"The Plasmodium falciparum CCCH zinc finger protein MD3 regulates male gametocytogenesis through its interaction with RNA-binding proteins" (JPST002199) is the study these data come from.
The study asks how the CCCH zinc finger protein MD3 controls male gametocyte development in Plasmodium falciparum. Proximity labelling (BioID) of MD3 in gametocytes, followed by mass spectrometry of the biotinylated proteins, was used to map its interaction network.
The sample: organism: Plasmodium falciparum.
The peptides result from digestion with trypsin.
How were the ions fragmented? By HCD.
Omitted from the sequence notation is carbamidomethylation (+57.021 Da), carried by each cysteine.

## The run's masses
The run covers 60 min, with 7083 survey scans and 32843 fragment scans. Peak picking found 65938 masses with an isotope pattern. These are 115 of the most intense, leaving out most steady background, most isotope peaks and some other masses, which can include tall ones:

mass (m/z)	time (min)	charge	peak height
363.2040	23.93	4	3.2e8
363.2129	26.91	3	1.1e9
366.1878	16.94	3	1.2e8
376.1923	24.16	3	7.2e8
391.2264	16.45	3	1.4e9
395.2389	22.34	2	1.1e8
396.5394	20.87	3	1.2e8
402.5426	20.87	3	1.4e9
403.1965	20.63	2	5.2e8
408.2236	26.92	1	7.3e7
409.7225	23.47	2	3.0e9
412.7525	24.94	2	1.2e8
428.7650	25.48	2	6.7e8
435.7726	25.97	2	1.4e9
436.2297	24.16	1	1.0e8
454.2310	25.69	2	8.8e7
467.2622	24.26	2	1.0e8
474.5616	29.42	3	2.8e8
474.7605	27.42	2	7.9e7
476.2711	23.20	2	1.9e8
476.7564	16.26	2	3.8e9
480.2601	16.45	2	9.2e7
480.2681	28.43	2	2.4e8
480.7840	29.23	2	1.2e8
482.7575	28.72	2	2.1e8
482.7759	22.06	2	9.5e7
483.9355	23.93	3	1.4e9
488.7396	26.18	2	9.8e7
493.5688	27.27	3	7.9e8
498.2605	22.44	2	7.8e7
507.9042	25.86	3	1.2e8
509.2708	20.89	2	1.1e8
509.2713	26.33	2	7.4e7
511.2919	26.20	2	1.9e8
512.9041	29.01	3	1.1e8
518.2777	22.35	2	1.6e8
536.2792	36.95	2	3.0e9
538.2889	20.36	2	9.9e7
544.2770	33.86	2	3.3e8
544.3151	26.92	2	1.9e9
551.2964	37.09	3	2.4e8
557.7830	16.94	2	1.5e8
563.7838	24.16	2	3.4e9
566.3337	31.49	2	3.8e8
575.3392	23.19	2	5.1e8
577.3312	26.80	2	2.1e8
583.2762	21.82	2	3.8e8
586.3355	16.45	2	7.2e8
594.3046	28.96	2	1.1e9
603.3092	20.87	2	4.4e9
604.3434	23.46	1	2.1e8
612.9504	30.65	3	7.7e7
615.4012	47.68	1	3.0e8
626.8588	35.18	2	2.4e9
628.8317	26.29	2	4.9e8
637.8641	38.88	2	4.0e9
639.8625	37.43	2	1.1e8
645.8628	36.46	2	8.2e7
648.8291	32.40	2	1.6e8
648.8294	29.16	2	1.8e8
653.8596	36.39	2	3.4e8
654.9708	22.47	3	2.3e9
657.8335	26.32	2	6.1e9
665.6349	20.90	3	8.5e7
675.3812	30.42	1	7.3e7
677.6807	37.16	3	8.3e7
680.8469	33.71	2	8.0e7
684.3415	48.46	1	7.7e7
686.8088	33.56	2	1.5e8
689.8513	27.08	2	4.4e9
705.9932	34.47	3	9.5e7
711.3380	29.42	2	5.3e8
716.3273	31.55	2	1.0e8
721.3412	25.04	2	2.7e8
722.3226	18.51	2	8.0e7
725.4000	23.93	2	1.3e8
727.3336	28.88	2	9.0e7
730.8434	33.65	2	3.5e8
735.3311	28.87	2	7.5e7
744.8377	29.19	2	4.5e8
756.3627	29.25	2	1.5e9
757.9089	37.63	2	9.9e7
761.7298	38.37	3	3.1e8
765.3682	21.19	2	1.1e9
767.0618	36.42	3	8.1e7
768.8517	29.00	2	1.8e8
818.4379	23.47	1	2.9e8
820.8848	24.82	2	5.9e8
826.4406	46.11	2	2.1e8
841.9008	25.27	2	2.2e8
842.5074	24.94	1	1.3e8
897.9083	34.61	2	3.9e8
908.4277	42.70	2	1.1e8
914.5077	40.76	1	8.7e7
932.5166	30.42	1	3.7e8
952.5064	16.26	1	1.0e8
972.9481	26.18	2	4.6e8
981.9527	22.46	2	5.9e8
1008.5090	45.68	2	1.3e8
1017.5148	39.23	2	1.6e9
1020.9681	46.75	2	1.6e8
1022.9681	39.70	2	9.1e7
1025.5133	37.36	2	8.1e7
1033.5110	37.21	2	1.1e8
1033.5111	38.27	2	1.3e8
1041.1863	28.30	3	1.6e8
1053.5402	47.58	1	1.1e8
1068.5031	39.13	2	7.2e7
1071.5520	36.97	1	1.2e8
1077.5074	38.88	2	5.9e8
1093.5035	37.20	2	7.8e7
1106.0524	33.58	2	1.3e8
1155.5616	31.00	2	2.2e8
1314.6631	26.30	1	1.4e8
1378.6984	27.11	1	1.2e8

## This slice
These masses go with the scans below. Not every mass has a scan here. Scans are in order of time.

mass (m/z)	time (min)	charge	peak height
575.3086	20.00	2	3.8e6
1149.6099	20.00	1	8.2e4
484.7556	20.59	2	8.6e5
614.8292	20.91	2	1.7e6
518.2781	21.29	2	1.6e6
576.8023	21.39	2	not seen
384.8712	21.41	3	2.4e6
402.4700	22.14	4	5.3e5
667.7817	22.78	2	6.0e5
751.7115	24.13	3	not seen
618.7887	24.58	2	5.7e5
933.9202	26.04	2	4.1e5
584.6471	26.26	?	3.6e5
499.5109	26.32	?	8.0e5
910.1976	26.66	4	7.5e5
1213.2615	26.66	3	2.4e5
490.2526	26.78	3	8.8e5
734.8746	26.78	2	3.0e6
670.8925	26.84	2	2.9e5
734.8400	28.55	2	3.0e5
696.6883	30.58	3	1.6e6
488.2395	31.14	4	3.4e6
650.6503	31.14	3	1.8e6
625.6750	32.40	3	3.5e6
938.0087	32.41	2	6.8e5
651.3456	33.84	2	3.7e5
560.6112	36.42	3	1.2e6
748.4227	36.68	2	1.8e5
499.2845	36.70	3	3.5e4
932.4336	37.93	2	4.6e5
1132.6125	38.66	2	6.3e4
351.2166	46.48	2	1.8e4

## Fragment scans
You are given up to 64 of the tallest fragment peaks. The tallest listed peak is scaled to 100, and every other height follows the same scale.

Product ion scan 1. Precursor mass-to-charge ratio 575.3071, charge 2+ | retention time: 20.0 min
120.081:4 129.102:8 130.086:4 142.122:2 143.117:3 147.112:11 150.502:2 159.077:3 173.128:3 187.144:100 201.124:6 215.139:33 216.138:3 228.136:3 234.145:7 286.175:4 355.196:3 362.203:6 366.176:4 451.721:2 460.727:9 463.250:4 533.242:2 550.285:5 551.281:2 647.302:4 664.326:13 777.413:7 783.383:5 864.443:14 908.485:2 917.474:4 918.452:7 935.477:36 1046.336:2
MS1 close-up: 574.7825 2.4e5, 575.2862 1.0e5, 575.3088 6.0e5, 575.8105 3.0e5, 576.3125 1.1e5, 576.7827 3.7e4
Assignments:
y1 +K: 147.112
y3 +NT: 362.203
y4 +T: 463.250
y5 +S: 550.285
y6 +N: 664.326
y7 +L: 777.413
y8 +S: 864.443
y9 +A: 935.477
b2 +TL: 215.139
b3 +A: 286.175
y1-18: 129.102
y1-17: 130.086
y6-17: 647.302
y9-18: 917.474
y9-17: 918.452
b4-18: 355.196
a2: 187.144
int. AS: 159.077
int. SL-28: 173.128
int. SL: 201.124
int. LN: 228.136
Proposed peptide: TLASLNSTNTK (99%)

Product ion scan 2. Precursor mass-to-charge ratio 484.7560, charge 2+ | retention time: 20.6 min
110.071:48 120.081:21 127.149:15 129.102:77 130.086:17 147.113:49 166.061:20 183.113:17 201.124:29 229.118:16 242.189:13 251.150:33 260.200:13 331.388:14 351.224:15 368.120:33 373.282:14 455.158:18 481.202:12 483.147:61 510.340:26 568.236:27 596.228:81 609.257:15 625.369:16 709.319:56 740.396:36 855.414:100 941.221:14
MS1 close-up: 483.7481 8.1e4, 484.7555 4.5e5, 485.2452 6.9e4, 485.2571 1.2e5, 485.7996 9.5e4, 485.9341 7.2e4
Assignments:
y1 +K: 147.113
y2 +I: 260.200
y3 +L: 373.282
y4 +H: 510.340
y5 +D: 625.369
y6 +D: 740.396
y7 +D: 855.414
b2 +ID: 229.118
b5 +DDH: 596.228
b6 +L: 709.319
y1-18: 129.102
y1-17: 130.086
y2-18: 242.189
a2: 201.124
a5: 568.236
int. HL: 251.150
int. DDH: 368.120
int. DDHL: 481.202
int. DDDH: 483.147
Imm-H: 110.071
Proposed peptide: IDDDHLIK (99%)

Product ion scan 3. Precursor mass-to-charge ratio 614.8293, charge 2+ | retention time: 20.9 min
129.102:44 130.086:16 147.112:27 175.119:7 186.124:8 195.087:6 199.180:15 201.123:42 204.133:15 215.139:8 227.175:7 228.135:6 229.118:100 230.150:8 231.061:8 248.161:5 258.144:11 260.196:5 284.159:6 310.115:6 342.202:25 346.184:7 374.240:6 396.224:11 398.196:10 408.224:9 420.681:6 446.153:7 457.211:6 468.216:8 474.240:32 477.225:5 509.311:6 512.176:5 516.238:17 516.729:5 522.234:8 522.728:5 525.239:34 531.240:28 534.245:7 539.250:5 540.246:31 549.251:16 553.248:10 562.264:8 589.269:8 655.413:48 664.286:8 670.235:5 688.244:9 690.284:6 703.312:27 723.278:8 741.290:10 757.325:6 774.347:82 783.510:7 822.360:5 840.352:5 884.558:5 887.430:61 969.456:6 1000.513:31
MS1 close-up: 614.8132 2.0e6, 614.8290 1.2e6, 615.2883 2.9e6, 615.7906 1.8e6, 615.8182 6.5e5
Assignments:
y1 +K: 147.112
y2 +I: 260.196
y3 +N: 374.240
y6 +PAL: 655.413
y7 +K: 783.510
y8 +T: 884.558
b2 +DD: 231.061
b4 +NT: 446.153
b9: 969.456
y1-18: 129.102
y1-17: 130.086
Proposed peptide: DDNTKPALNIK (90%)
Looks chimeric with: VEIIANDQGNR [z=2] - y1 175.119, b2 229.118, b3 342.202, y3 346.184, y4 474.240, y5 589.269, y6 703.312, y7 774.347, y8 887.430, y9 1000.513

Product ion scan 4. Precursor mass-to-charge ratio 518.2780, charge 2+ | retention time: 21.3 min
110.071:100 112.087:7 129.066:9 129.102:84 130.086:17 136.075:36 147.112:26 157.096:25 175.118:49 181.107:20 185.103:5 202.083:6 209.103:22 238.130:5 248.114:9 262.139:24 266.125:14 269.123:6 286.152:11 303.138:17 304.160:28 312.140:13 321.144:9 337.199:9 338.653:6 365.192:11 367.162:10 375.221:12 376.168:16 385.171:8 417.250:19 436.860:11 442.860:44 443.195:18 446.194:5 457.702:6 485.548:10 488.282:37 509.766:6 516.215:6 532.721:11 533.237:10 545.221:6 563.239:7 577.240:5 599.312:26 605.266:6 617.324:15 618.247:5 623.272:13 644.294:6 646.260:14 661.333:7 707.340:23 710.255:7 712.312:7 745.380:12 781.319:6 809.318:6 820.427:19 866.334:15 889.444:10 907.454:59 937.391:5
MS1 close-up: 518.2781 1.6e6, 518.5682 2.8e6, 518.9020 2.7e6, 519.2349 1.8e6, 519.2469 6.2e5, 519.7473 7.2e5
Assignments:
y1 +K: 147.112
y2 +D: 262.139
y3 +L: 375.221
y6 +SNM: 707.340
y7 +L: 820.427
y8 +S: 907.454
b6: 661.333
b8 +LD: 889.444
y1-18: 129.102
y1-17: 130.086
parent-17^2+: 509.766
Proposed peptide: KSLSNMLDK (99%)

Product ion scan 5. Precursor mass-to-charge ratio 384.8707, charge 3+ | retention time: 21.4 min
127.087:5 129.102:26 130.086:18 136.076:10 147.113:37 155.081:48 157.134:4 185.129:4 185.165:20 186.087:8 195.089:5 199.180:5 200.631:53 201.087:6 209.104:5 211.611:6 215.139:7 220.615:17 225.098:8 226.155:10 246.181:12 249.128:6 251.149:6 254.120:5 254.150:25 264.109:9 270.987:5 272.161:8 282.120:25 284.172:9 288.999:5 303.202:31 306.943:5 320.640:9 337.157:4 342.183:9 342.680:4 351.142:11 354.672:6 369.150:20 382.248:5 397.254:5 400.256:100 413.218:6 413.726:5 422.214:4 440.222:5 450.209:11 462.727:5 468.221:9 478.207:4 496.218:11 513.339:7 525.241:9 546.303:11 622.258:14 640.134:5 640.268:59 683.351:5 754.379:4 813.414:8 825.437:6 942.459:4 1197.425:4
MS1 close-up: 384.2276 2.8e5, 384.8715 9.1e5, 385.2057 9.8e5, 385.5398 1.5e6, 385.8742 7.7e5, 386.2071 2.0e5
Assignments:
y1 +K: 147.113
y2 +V: 246.181
y3 +G: 303.202
y4 +P: 400.256
y4^2+: 200.631
y5 +L: 513.339
b3 +SGH: 282.120
b4 +S: 369.150
b5 +V: 468.221
b6 +G: 525.241
b7 +D: 640.268
b7^2+: 320.640
y1-18: 129.102
y1-17: 130.086
b3-18: 264.109
b4-18: 351.142
b5-18: 450.209
b7-18: 622.258
a5: 440.222
int. PG-28: 127.087
int. PG: 155.081
int. GH: 195.089
int. HS: 225.098
int. PGV: 254.150
Proposed peptide: SGHSVGDLPGVK (99%)

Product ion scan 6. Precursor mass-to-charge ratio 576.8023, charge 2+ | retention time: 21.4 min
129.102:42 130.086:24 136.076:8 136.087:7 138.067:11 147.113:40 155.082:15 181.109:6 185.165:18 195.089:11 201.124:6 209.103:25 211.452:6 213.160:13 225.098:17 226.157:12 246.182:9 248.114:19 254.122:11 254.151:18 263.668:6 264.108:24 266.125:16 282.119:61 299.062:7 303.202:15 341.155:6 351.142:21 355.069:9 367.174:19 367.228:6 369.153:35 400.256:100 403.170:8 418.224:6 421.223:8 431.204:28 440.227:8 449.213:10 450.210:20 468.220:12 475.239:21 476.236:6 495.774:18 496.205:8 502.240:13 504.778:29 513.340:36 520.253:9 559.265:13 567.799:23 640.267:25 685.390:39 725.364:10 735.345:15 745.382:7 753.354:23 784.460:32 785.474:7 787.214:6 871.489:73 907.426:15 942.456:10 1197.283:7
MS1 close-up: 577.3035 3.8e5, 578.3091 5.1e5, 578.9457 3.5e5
The same neutral mass as scan 5, in a different charge state and at about the same time. Recurring here: that scan's b4, b5, b7, y1, y2, y3, y4 and y5.
Assignments:
y1 +K: 147.113
y2 +V: 246.182
y3 +G: 303.202
y4 +P: 400.256
y5 +L: 513.340
y7 +GD: 685.390
y8 +V: 784.460
y9 +S: 871.489
y10^2+ +H: 504.778
b3 +SGH: 282.119
b4 +S: 369.153
b5 +V: 468.220
b7 +GD: 640.267
b8 +L: 753.354
b10 +PG: 907.426
y1-18: 129.102
y1-17: 130.086
y10-18^2+: 495.774
b3-18: 264.108
b4-18: 351.142
b5-18: 450.210
b8-18: 735.345
a3: 254.122
a4: 341.155
a5: 440.227
parent-18^2+: 567.799
int. PG: 155.082
int. GH: 195.089
int. HS: 225.098
int. PGV: 254.151
Proposed peptide: SGHSVGDLPGVK (99%)

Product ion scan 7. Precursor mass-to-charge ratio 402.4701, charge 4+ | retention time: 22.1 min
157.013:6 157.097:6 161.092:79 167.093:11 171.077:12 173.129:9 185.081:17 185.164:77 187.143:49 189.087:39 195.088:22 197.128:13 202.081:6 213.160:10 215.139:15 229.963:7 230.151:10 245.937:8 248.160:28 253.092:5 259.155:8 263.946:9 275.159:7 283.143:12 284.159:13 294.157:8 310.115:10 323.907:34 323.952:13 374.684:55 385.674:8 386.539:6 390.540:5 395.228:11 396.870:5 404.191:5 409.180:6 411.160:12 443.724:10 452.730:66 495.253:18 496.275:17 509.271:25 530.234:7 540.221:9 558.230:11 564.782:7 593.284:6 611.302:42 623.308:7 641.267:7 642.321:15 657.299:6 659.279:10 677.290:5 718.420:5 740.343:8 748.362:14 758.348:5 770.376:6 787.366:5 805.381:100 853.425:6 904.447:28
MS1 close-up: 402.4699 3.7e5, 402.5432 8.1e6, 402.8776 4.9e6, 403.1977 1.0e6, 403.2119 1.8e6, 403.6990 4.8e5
Assignments: no assignments
Proposed peptide: no reliable match
Part of the spectrum fits: STLVGHDTFTK [z=3] - b2 189.087, y2 248.160, y3 395.228, y4 496.275, y5 611.302, y6 748.362, y7 805.381, y8 904.447

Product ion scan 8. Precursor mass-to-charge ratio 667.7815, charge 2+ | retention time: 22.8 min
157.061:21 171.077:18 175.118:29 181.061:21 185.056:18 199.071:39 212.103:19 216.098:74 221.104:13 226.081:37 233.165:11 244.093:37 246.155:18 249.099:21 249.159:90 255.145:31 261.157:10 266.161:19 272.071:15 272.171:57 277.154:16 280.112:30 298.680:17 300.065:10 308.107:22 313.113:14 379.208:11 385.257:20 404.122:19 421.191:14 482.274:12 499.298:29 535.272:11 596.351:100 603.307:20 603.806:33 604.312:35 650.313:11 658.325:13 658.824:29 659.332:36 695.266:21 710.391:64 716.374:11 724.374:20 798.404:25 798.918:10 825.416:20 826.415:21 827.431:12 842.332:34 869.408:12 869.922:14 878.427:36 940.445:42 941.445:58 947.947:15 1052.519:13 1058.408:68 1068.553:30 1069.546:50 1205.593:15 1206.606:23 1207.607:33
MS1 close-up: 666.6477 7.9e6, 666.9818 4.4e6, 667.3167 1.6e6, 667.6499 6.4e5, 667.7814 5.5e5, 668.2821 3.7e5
Assignments:
y6: 695.266
y7 +F: 842.332
y9 +SE: 1058.408
b2 +YI: 277.154
a2: 249.159
Proposed peptide: YISEFSCDEGK (90%)

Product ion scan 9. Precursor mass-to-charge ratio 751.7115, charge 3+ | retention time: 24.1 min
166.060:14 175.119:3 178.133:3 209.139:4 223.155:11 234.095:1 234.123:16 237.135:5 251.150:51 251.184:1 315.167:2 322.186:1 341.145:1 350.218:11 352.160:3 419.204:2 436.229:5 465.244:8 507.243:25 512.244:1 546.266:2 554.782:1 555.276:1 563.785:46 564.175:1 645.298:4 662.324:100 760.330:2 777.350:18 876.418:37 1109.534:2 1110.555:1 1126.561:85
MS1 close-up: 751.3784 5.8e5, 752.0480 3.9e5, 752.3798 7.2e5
Assignments: no assignments
Proposed peptide: none found

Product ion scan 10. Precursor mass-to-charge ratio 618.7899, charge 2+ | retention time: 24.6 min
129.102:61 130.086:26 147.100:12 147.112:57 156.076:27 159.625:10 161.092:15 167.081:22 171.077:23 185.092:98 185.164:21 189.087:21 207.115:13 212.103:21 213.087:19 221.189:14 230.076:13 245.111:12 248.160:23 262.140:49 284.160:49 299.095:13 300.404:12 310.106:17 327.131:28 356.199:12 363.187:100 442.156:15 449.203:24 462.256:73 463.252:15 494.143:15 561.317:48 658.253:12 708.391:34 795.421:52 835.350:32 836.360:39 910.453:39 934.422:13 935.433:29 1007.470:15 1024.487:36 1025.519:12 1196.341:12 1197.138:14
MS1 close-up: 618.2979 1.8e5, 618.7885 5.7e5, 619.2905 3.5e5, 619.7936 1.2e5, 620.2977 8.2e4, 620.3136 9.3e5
Assignments:
y1 +K: 147.112
y2 +D: 262.140
y3 +T: 363.187
y4 +V: 462.256
y5 +V: 561.317
y6 +F: 708.391
y7 +S: 795.421
y8 +D: 910.453
y9 +N: 1024.487
b2 +DP: 213.087
b3 +N: 327.131
b4 +D: 442.156
y1-18: 129.102
y1-17: 130.086
y2-17: 245.111
y9-17: 1007.470
b3-17: 310.106
b6-18: 658.253
a2: 185.092
int. PN: 212.103
int. ND: 230.076
int. DSFV: 449.203
Proposed peptide: DPNDSFVVTDK (99%)

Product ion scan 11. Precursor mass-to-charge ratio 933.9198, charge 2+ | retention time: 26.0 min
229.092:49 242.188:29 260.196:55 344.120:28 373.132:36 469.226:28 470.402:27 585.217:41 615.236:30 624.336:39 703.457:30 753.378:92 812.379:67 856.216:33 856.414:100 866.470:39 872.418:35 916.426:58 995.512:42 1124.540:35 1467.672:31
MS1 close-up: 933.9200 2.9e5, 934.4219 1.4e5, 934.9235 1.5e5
Assignments:
y2 +IK: 260.196
y5 +NSY: 624.336
y6 +E: 753.378
y7 +I: 866.470
y8 +E: 995.512
y9 +E: 1124.540
y12 +NDN: 1467.672
y2-18: 242.188
int. NND: 344.120
int. NEE: 373.132
Proposed peptide: GDINNDNEEIENSYIK (90%)

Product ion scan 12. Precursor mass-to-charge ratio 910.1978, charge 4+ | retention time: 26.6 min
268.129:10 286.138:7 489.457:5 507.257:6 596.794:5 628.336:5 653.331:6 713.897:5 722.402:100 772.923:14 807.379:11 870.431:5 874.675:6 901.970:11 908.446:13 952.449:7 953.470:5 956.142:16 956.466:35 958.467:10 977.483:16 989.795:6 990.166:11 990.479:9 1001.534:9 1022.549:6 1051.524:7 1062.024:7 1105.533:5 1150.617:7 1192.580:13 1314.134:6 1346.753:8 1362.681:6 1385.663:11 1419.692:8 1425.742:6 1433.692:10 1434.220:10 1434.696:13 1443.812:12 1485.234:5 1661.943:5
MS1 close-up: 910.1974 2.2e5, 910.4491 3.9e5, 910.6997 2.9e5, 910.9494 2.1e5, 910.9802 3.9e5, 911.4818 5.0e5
Assignments:
y8: 807.379
y10 +GL: 977.483
y11 +Q: 1105.533
y12 +S: 1192.580
y12^2+: 596.794
y13^2+ +L: 653.331
y14 +G: 1362.681
y15 +G: 1419.692
y19^2+: 908.446
y22^2+ +HAV: 1062.024
y31^2+: 1433.692
y31^3+: 956.142
int. PST-18: 268.129
int. PST: 286.138
Proposed peptide: GSPSTLQTPGSSSGASLHAVGPNQGGLSQGLSGKDSADK (90%)

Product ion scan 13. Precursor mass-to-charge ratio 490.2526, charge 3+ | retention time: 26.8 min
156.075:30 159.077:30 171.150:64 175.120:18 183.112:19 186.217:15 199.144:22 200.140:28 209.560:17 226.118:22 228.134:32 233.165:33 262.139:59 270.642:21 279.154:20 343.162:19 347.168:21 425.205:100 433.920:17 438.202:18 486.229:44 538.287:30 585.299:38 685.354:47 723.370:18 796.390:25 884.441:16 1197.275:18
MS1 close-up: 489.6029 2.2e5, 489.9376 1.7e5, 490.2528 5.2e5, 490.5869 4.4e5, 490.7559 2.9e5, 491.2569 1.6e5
Assignments:
y2 +DK: 262.139
y3 +Y: 425.205
y4 +I: 538.287
y5 +F: 685.354
y7 +AQ: 884.441
b4: 486.229
b5 +V: 585.299
y6-17: 796.390
b2-17: 226.118
int. QV-28: 200.140
int. QV: 228.134
int. DQV: 343.162
int. AQF: 347.168
Proposed peptide: NKDQVAQFIYDK (99%)

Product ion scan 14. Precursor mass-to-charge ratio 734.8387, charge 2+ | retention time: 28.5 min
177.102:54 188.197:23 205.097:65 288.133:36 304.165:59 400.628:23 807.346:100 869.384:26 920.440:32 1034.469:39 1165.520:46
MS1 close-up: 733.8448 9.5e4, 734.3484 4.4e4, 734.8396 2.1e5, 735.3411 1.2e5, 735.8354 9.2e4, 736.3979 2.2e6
Assignments:
y7: 807.346
y8 +I: 920.440
y9 +N: 1034.469
y10 +M: 1165.520
b2 +GF: 205.097
b3 +V: 304.165
a2: 177.102
Proposed peptide: GFVMNISENNESK (90%)

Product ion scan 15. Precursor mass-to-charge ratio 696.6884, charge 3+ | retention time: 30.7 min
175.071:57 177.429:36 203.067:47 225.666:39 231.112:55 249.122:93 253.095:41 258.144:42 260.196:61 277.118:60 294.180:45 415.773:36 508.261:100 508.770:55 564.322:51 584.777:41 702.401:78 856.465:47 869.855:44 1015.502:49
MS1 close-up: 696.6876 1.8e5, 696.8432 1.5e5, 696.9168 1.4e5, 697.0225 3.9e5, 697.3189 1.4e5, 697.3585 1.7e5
Assignments: no assignments
Proposed peptide: unidentified

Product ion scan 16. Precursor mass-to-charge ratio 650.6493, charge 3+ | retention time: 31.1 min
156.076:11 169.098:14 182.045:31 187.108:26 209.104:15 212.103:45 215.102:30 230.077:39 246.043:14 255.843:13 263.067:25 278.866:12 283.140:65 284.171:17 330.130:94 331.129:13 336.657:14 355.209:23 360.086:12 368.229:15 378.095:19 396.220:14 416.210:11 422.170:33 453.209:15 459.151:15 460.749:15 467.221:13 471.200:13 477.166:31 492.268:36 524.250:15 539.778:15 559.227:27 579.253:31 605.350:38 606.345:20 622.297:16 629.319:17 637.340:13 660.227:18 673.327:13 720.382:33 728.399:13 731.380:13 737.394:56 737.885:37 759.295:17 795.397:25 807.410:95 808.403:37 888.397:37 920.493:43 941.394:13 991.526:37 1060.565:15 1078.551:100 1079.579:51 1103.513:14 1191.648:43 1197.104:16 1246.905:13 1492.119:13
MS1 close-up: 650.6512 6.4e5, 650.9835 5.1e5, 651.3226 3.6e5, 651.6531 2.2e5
Assignments:
y2 +HK: 284.171
y3 +A: 355.209
y4 +H: 492.268
y5 +L: 605.350
y6 +D: 720.382
y7 +S: 807.410
y8 +L: 920.493
y8^2+: 460.749
y9 +A: 991.526
y10 +S: 1078.551
y10^2+: 539.778
y11 +L: 1191.648
y14^2+ +PNA: 737.394
b2 +VD: 215.102
b3 +D: 330.130
b4 +M[Oxidation]: 477.166
b7 +PNA: 759.295
y10-18: 1060.565
y14-18^2+: 728.399
b4-18: 459.151
b9-18: 941.394
a2: 187.108
parent-64^3+: 629.319
int. HA: 209.104
int. PN: 212.103
int. DM[Oxidation]: 263.067
int. PNA: 283.140
int. DDM[Oxidation]: 378.095
int. PNAL: 396.220
int. SDLH: 453.209
Proposed peptide: VDDM[Oxidation]PNALSALSDLHAHK (99%)

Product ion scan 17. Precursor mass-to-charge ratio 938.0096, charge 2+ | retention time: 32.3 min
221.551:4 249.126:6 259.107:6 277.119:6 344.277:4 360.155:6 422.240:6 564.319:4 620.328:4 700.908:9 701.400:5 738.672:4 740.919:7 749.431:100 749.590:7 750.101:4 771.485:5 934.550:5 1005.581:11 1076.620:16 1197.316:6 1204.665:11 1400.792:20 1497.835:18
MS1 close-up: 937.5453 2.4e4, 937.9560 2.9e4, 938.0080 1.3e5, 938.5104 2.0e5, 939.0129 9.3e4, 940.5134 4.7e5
Assignments:
y8: 771.485
y9 +Y: 934.550
y10 +A: 1005.581
y11 +A: 1076.620
y12 +Q: 1204.665
y14 +PV: 1400.792
y14^2+: 700.908
y15 +P: 1497.835
y15^2+: 749.431
b2 +EF: 277.119
y15-17^2+: 740.919
b2-18: 259.107
b3-18: 360.155
a2: 249.126
int. PPVQ: 422.240
int. PPVQAA: 564.319
Proposed peptide: EFTPPVQAAYQKVVAGVA (90%)

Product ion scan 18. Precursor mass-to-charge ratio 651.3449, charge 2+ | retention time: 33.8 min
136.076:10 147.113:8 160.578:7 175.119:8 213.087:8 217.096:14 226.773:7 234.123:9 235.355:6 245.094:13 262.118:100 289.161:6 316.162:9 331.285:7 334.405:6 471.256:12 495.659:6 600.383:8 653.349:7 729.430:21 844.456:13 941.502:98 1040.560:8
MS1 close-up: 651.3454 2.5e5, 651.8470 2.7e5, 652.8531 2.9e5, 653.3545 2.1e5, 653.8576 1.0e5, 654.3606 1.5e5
Assignments:
y1 +R: 175.119
y2 +N: 289.161
y5 +VLV: 600.383
y6 +E: 729.430
y7 +D: 844.456
y8 +P: 941.502
y8^2+: 471.256
y9 +V: 1040.560
b2 +FN: 262.118
b2-17: 245.094
a2: 234.123
int. PD: 213.087
int. PDEVLV: 653.349
Proposed peptide: FNVPDEVLVNR (99%)

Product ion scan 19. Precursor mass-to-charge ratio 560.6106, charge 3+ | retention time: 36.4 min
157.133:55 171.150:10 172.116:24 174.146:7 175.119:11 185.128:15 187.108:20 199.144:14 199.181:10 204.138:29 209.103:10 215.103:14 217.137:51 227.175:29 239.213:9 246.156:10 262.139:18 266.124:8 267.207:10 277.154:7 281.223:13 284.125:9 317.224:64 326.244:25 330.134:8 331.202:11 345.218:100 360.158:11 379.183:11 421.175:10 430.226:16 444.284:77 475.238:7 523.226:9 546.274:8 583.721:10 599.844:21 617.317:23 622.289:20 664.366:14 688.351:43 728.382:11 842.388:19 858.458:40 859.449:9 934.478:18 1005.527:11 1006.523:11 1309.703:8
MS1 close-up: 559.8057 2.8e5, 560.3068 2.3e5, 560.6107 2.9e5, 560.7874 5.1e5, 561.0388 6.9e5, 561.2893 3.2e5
Assignments:
y1 +R: 175.119
y3 +HY: 475.238
y4 +A: 546.274
y5 +A: 617.317
y6 +A: 688.351
y8 +GI: 858.458
y9 +F: 1005.527
b3 +MLD: 360.158
a2: 217.137
y9 iso1: 1006.523
Proposed peptide: MLDVDTFGIAAAHYR (99%)

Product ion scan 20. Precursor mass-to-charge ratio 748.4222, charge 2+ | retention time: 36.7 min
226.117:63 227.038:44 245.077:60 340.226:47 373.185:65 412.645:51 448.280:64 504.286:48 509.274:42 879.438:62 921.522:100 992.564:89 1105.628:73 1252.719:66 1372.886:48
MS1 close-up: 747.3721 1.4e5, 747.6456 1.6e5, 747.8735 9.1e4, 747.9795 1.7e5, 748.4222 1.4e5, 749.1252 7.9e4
Assignments:
y4: 448.280
y9: 921.522
y10 +A: 992.564
y11 +L: 1105.628
y12 +F: 1252.719
b4: 504.286
b2-18: 226.117
b3-18: 373.185
Proposed peptide: DKFLASVSTVLTSK (90%)

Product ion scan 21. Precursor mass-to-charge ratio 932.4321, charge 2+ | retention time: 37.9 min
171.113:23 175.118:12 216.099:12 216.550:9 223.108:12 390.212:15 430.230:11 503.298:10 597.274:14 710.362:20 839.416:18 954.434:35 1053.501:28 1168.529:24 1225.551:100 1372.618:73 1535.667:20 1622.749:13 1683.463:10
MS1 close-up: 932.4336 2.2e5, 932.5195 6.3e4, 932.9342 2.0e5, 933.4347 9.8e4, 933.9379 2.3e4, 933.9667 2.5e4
Assignments:
y1 +R: 175.118
y4 +CVY: 597.274
y5 +I: 710.362
y6 +E: 839.416
y7 +D: 954.434
y8 +V: 1053.501
y9 +D: 1168.529
y10 +G: 1225.551
y11 +F: 1372.618
y12 +Y: 1535.667
b2 +IG: 171.113
int. GAS: 216.099
Proposed peptide: IGASYFGDVDEICVYR (99%)

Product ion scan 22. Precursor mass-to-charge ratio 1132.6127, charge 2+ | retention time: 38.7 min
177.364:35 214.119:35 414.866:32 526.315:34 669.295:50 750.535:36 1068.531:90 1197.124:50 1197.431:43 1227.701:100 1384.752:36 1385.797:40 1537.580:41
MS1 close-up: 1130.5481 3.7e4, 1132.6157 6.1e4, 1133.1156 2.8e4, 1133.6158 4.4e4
Assignments:
y11: 1227.701
b2 +VN: 214.119
b5 +YYE: 669.295
Proposed peptide: VNYYEVLGVPQDADLTVIKK (60%) or other (40%)

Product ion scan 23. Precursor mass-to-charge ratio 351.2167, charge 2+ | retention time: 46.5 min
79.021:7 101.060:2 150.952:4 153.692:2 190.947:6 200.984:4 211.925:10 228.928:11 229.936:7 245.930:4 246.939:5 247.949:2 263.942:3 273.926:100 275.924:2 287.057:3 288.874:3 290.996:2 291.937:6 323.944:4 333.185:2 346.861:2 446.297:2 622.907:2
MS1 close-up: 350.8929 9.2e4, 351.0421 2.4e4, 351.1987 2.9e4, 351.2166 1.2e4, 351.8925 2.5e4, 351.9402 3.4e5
Assignments: no assignments
Proposed peptide: no confident match

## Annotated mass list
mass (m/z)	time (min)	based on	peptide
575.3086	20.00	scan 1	TLASLNSTNTK
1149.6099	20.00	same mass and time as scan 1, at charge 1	TLASLNSTNTK
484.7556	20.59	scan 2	IDDDHLIK
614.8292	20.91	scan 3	DDNTKPALNIK
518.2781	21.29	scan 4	KSLSNMLDK
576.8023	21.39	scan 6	SGHSVGDLPGVK
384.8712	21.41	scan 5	SGHSVGDLPGVK
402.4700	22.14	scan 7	not assigned
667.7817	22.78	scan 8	YISEFSCDEGK
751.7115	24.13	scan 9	not assigned
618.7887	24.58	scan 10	DPNDSFVVTDK
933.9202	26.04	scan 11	GDINNDNEEIENSYIK
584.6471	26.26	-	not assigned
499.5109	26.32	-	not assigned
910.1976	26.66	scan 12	GSPSTLQTPGSSSGASLHAVGPNQGGLSQGLSGKDSADK
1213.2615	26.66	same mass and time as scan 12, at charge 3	GSPSTLQTPGSSSGASLHAVGPNQGGLSQGLSGKDSADK
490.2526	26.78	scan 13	NKDQVAQFIYDK
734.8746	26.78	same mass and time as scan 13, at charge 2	NKDQVAQFIYDK
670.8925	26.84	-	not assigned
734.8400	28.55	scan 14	GFVMNISENNESK
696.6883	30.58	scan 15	not assigned
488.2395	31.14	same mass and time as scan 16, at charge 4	VDDM[Oxidation]PNALSALSDLHAHK
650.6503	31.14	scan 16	VDDM[Oxidation]PNALSALSDLHAHK
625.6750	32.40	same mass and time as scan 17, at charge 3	EFTPPVQAAYQKVVAGVA
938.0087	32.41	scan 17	EFTPPVQAAYQKVVAGVA
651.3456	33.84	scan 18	FNVPDEVLVNR
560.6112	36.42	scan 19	MLDVDTFGIAAAHYR
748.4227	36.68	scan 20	DKFLASVSTVLTSK
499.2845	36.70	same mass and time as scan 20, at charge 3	DKFLASVSTVLTSK
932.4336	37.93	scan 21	IGASYFGDVDEICVYR
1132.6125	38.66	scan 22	VNYYEVLGVPQDADLTVIKK (uncertain)
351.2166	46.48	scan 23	not assigned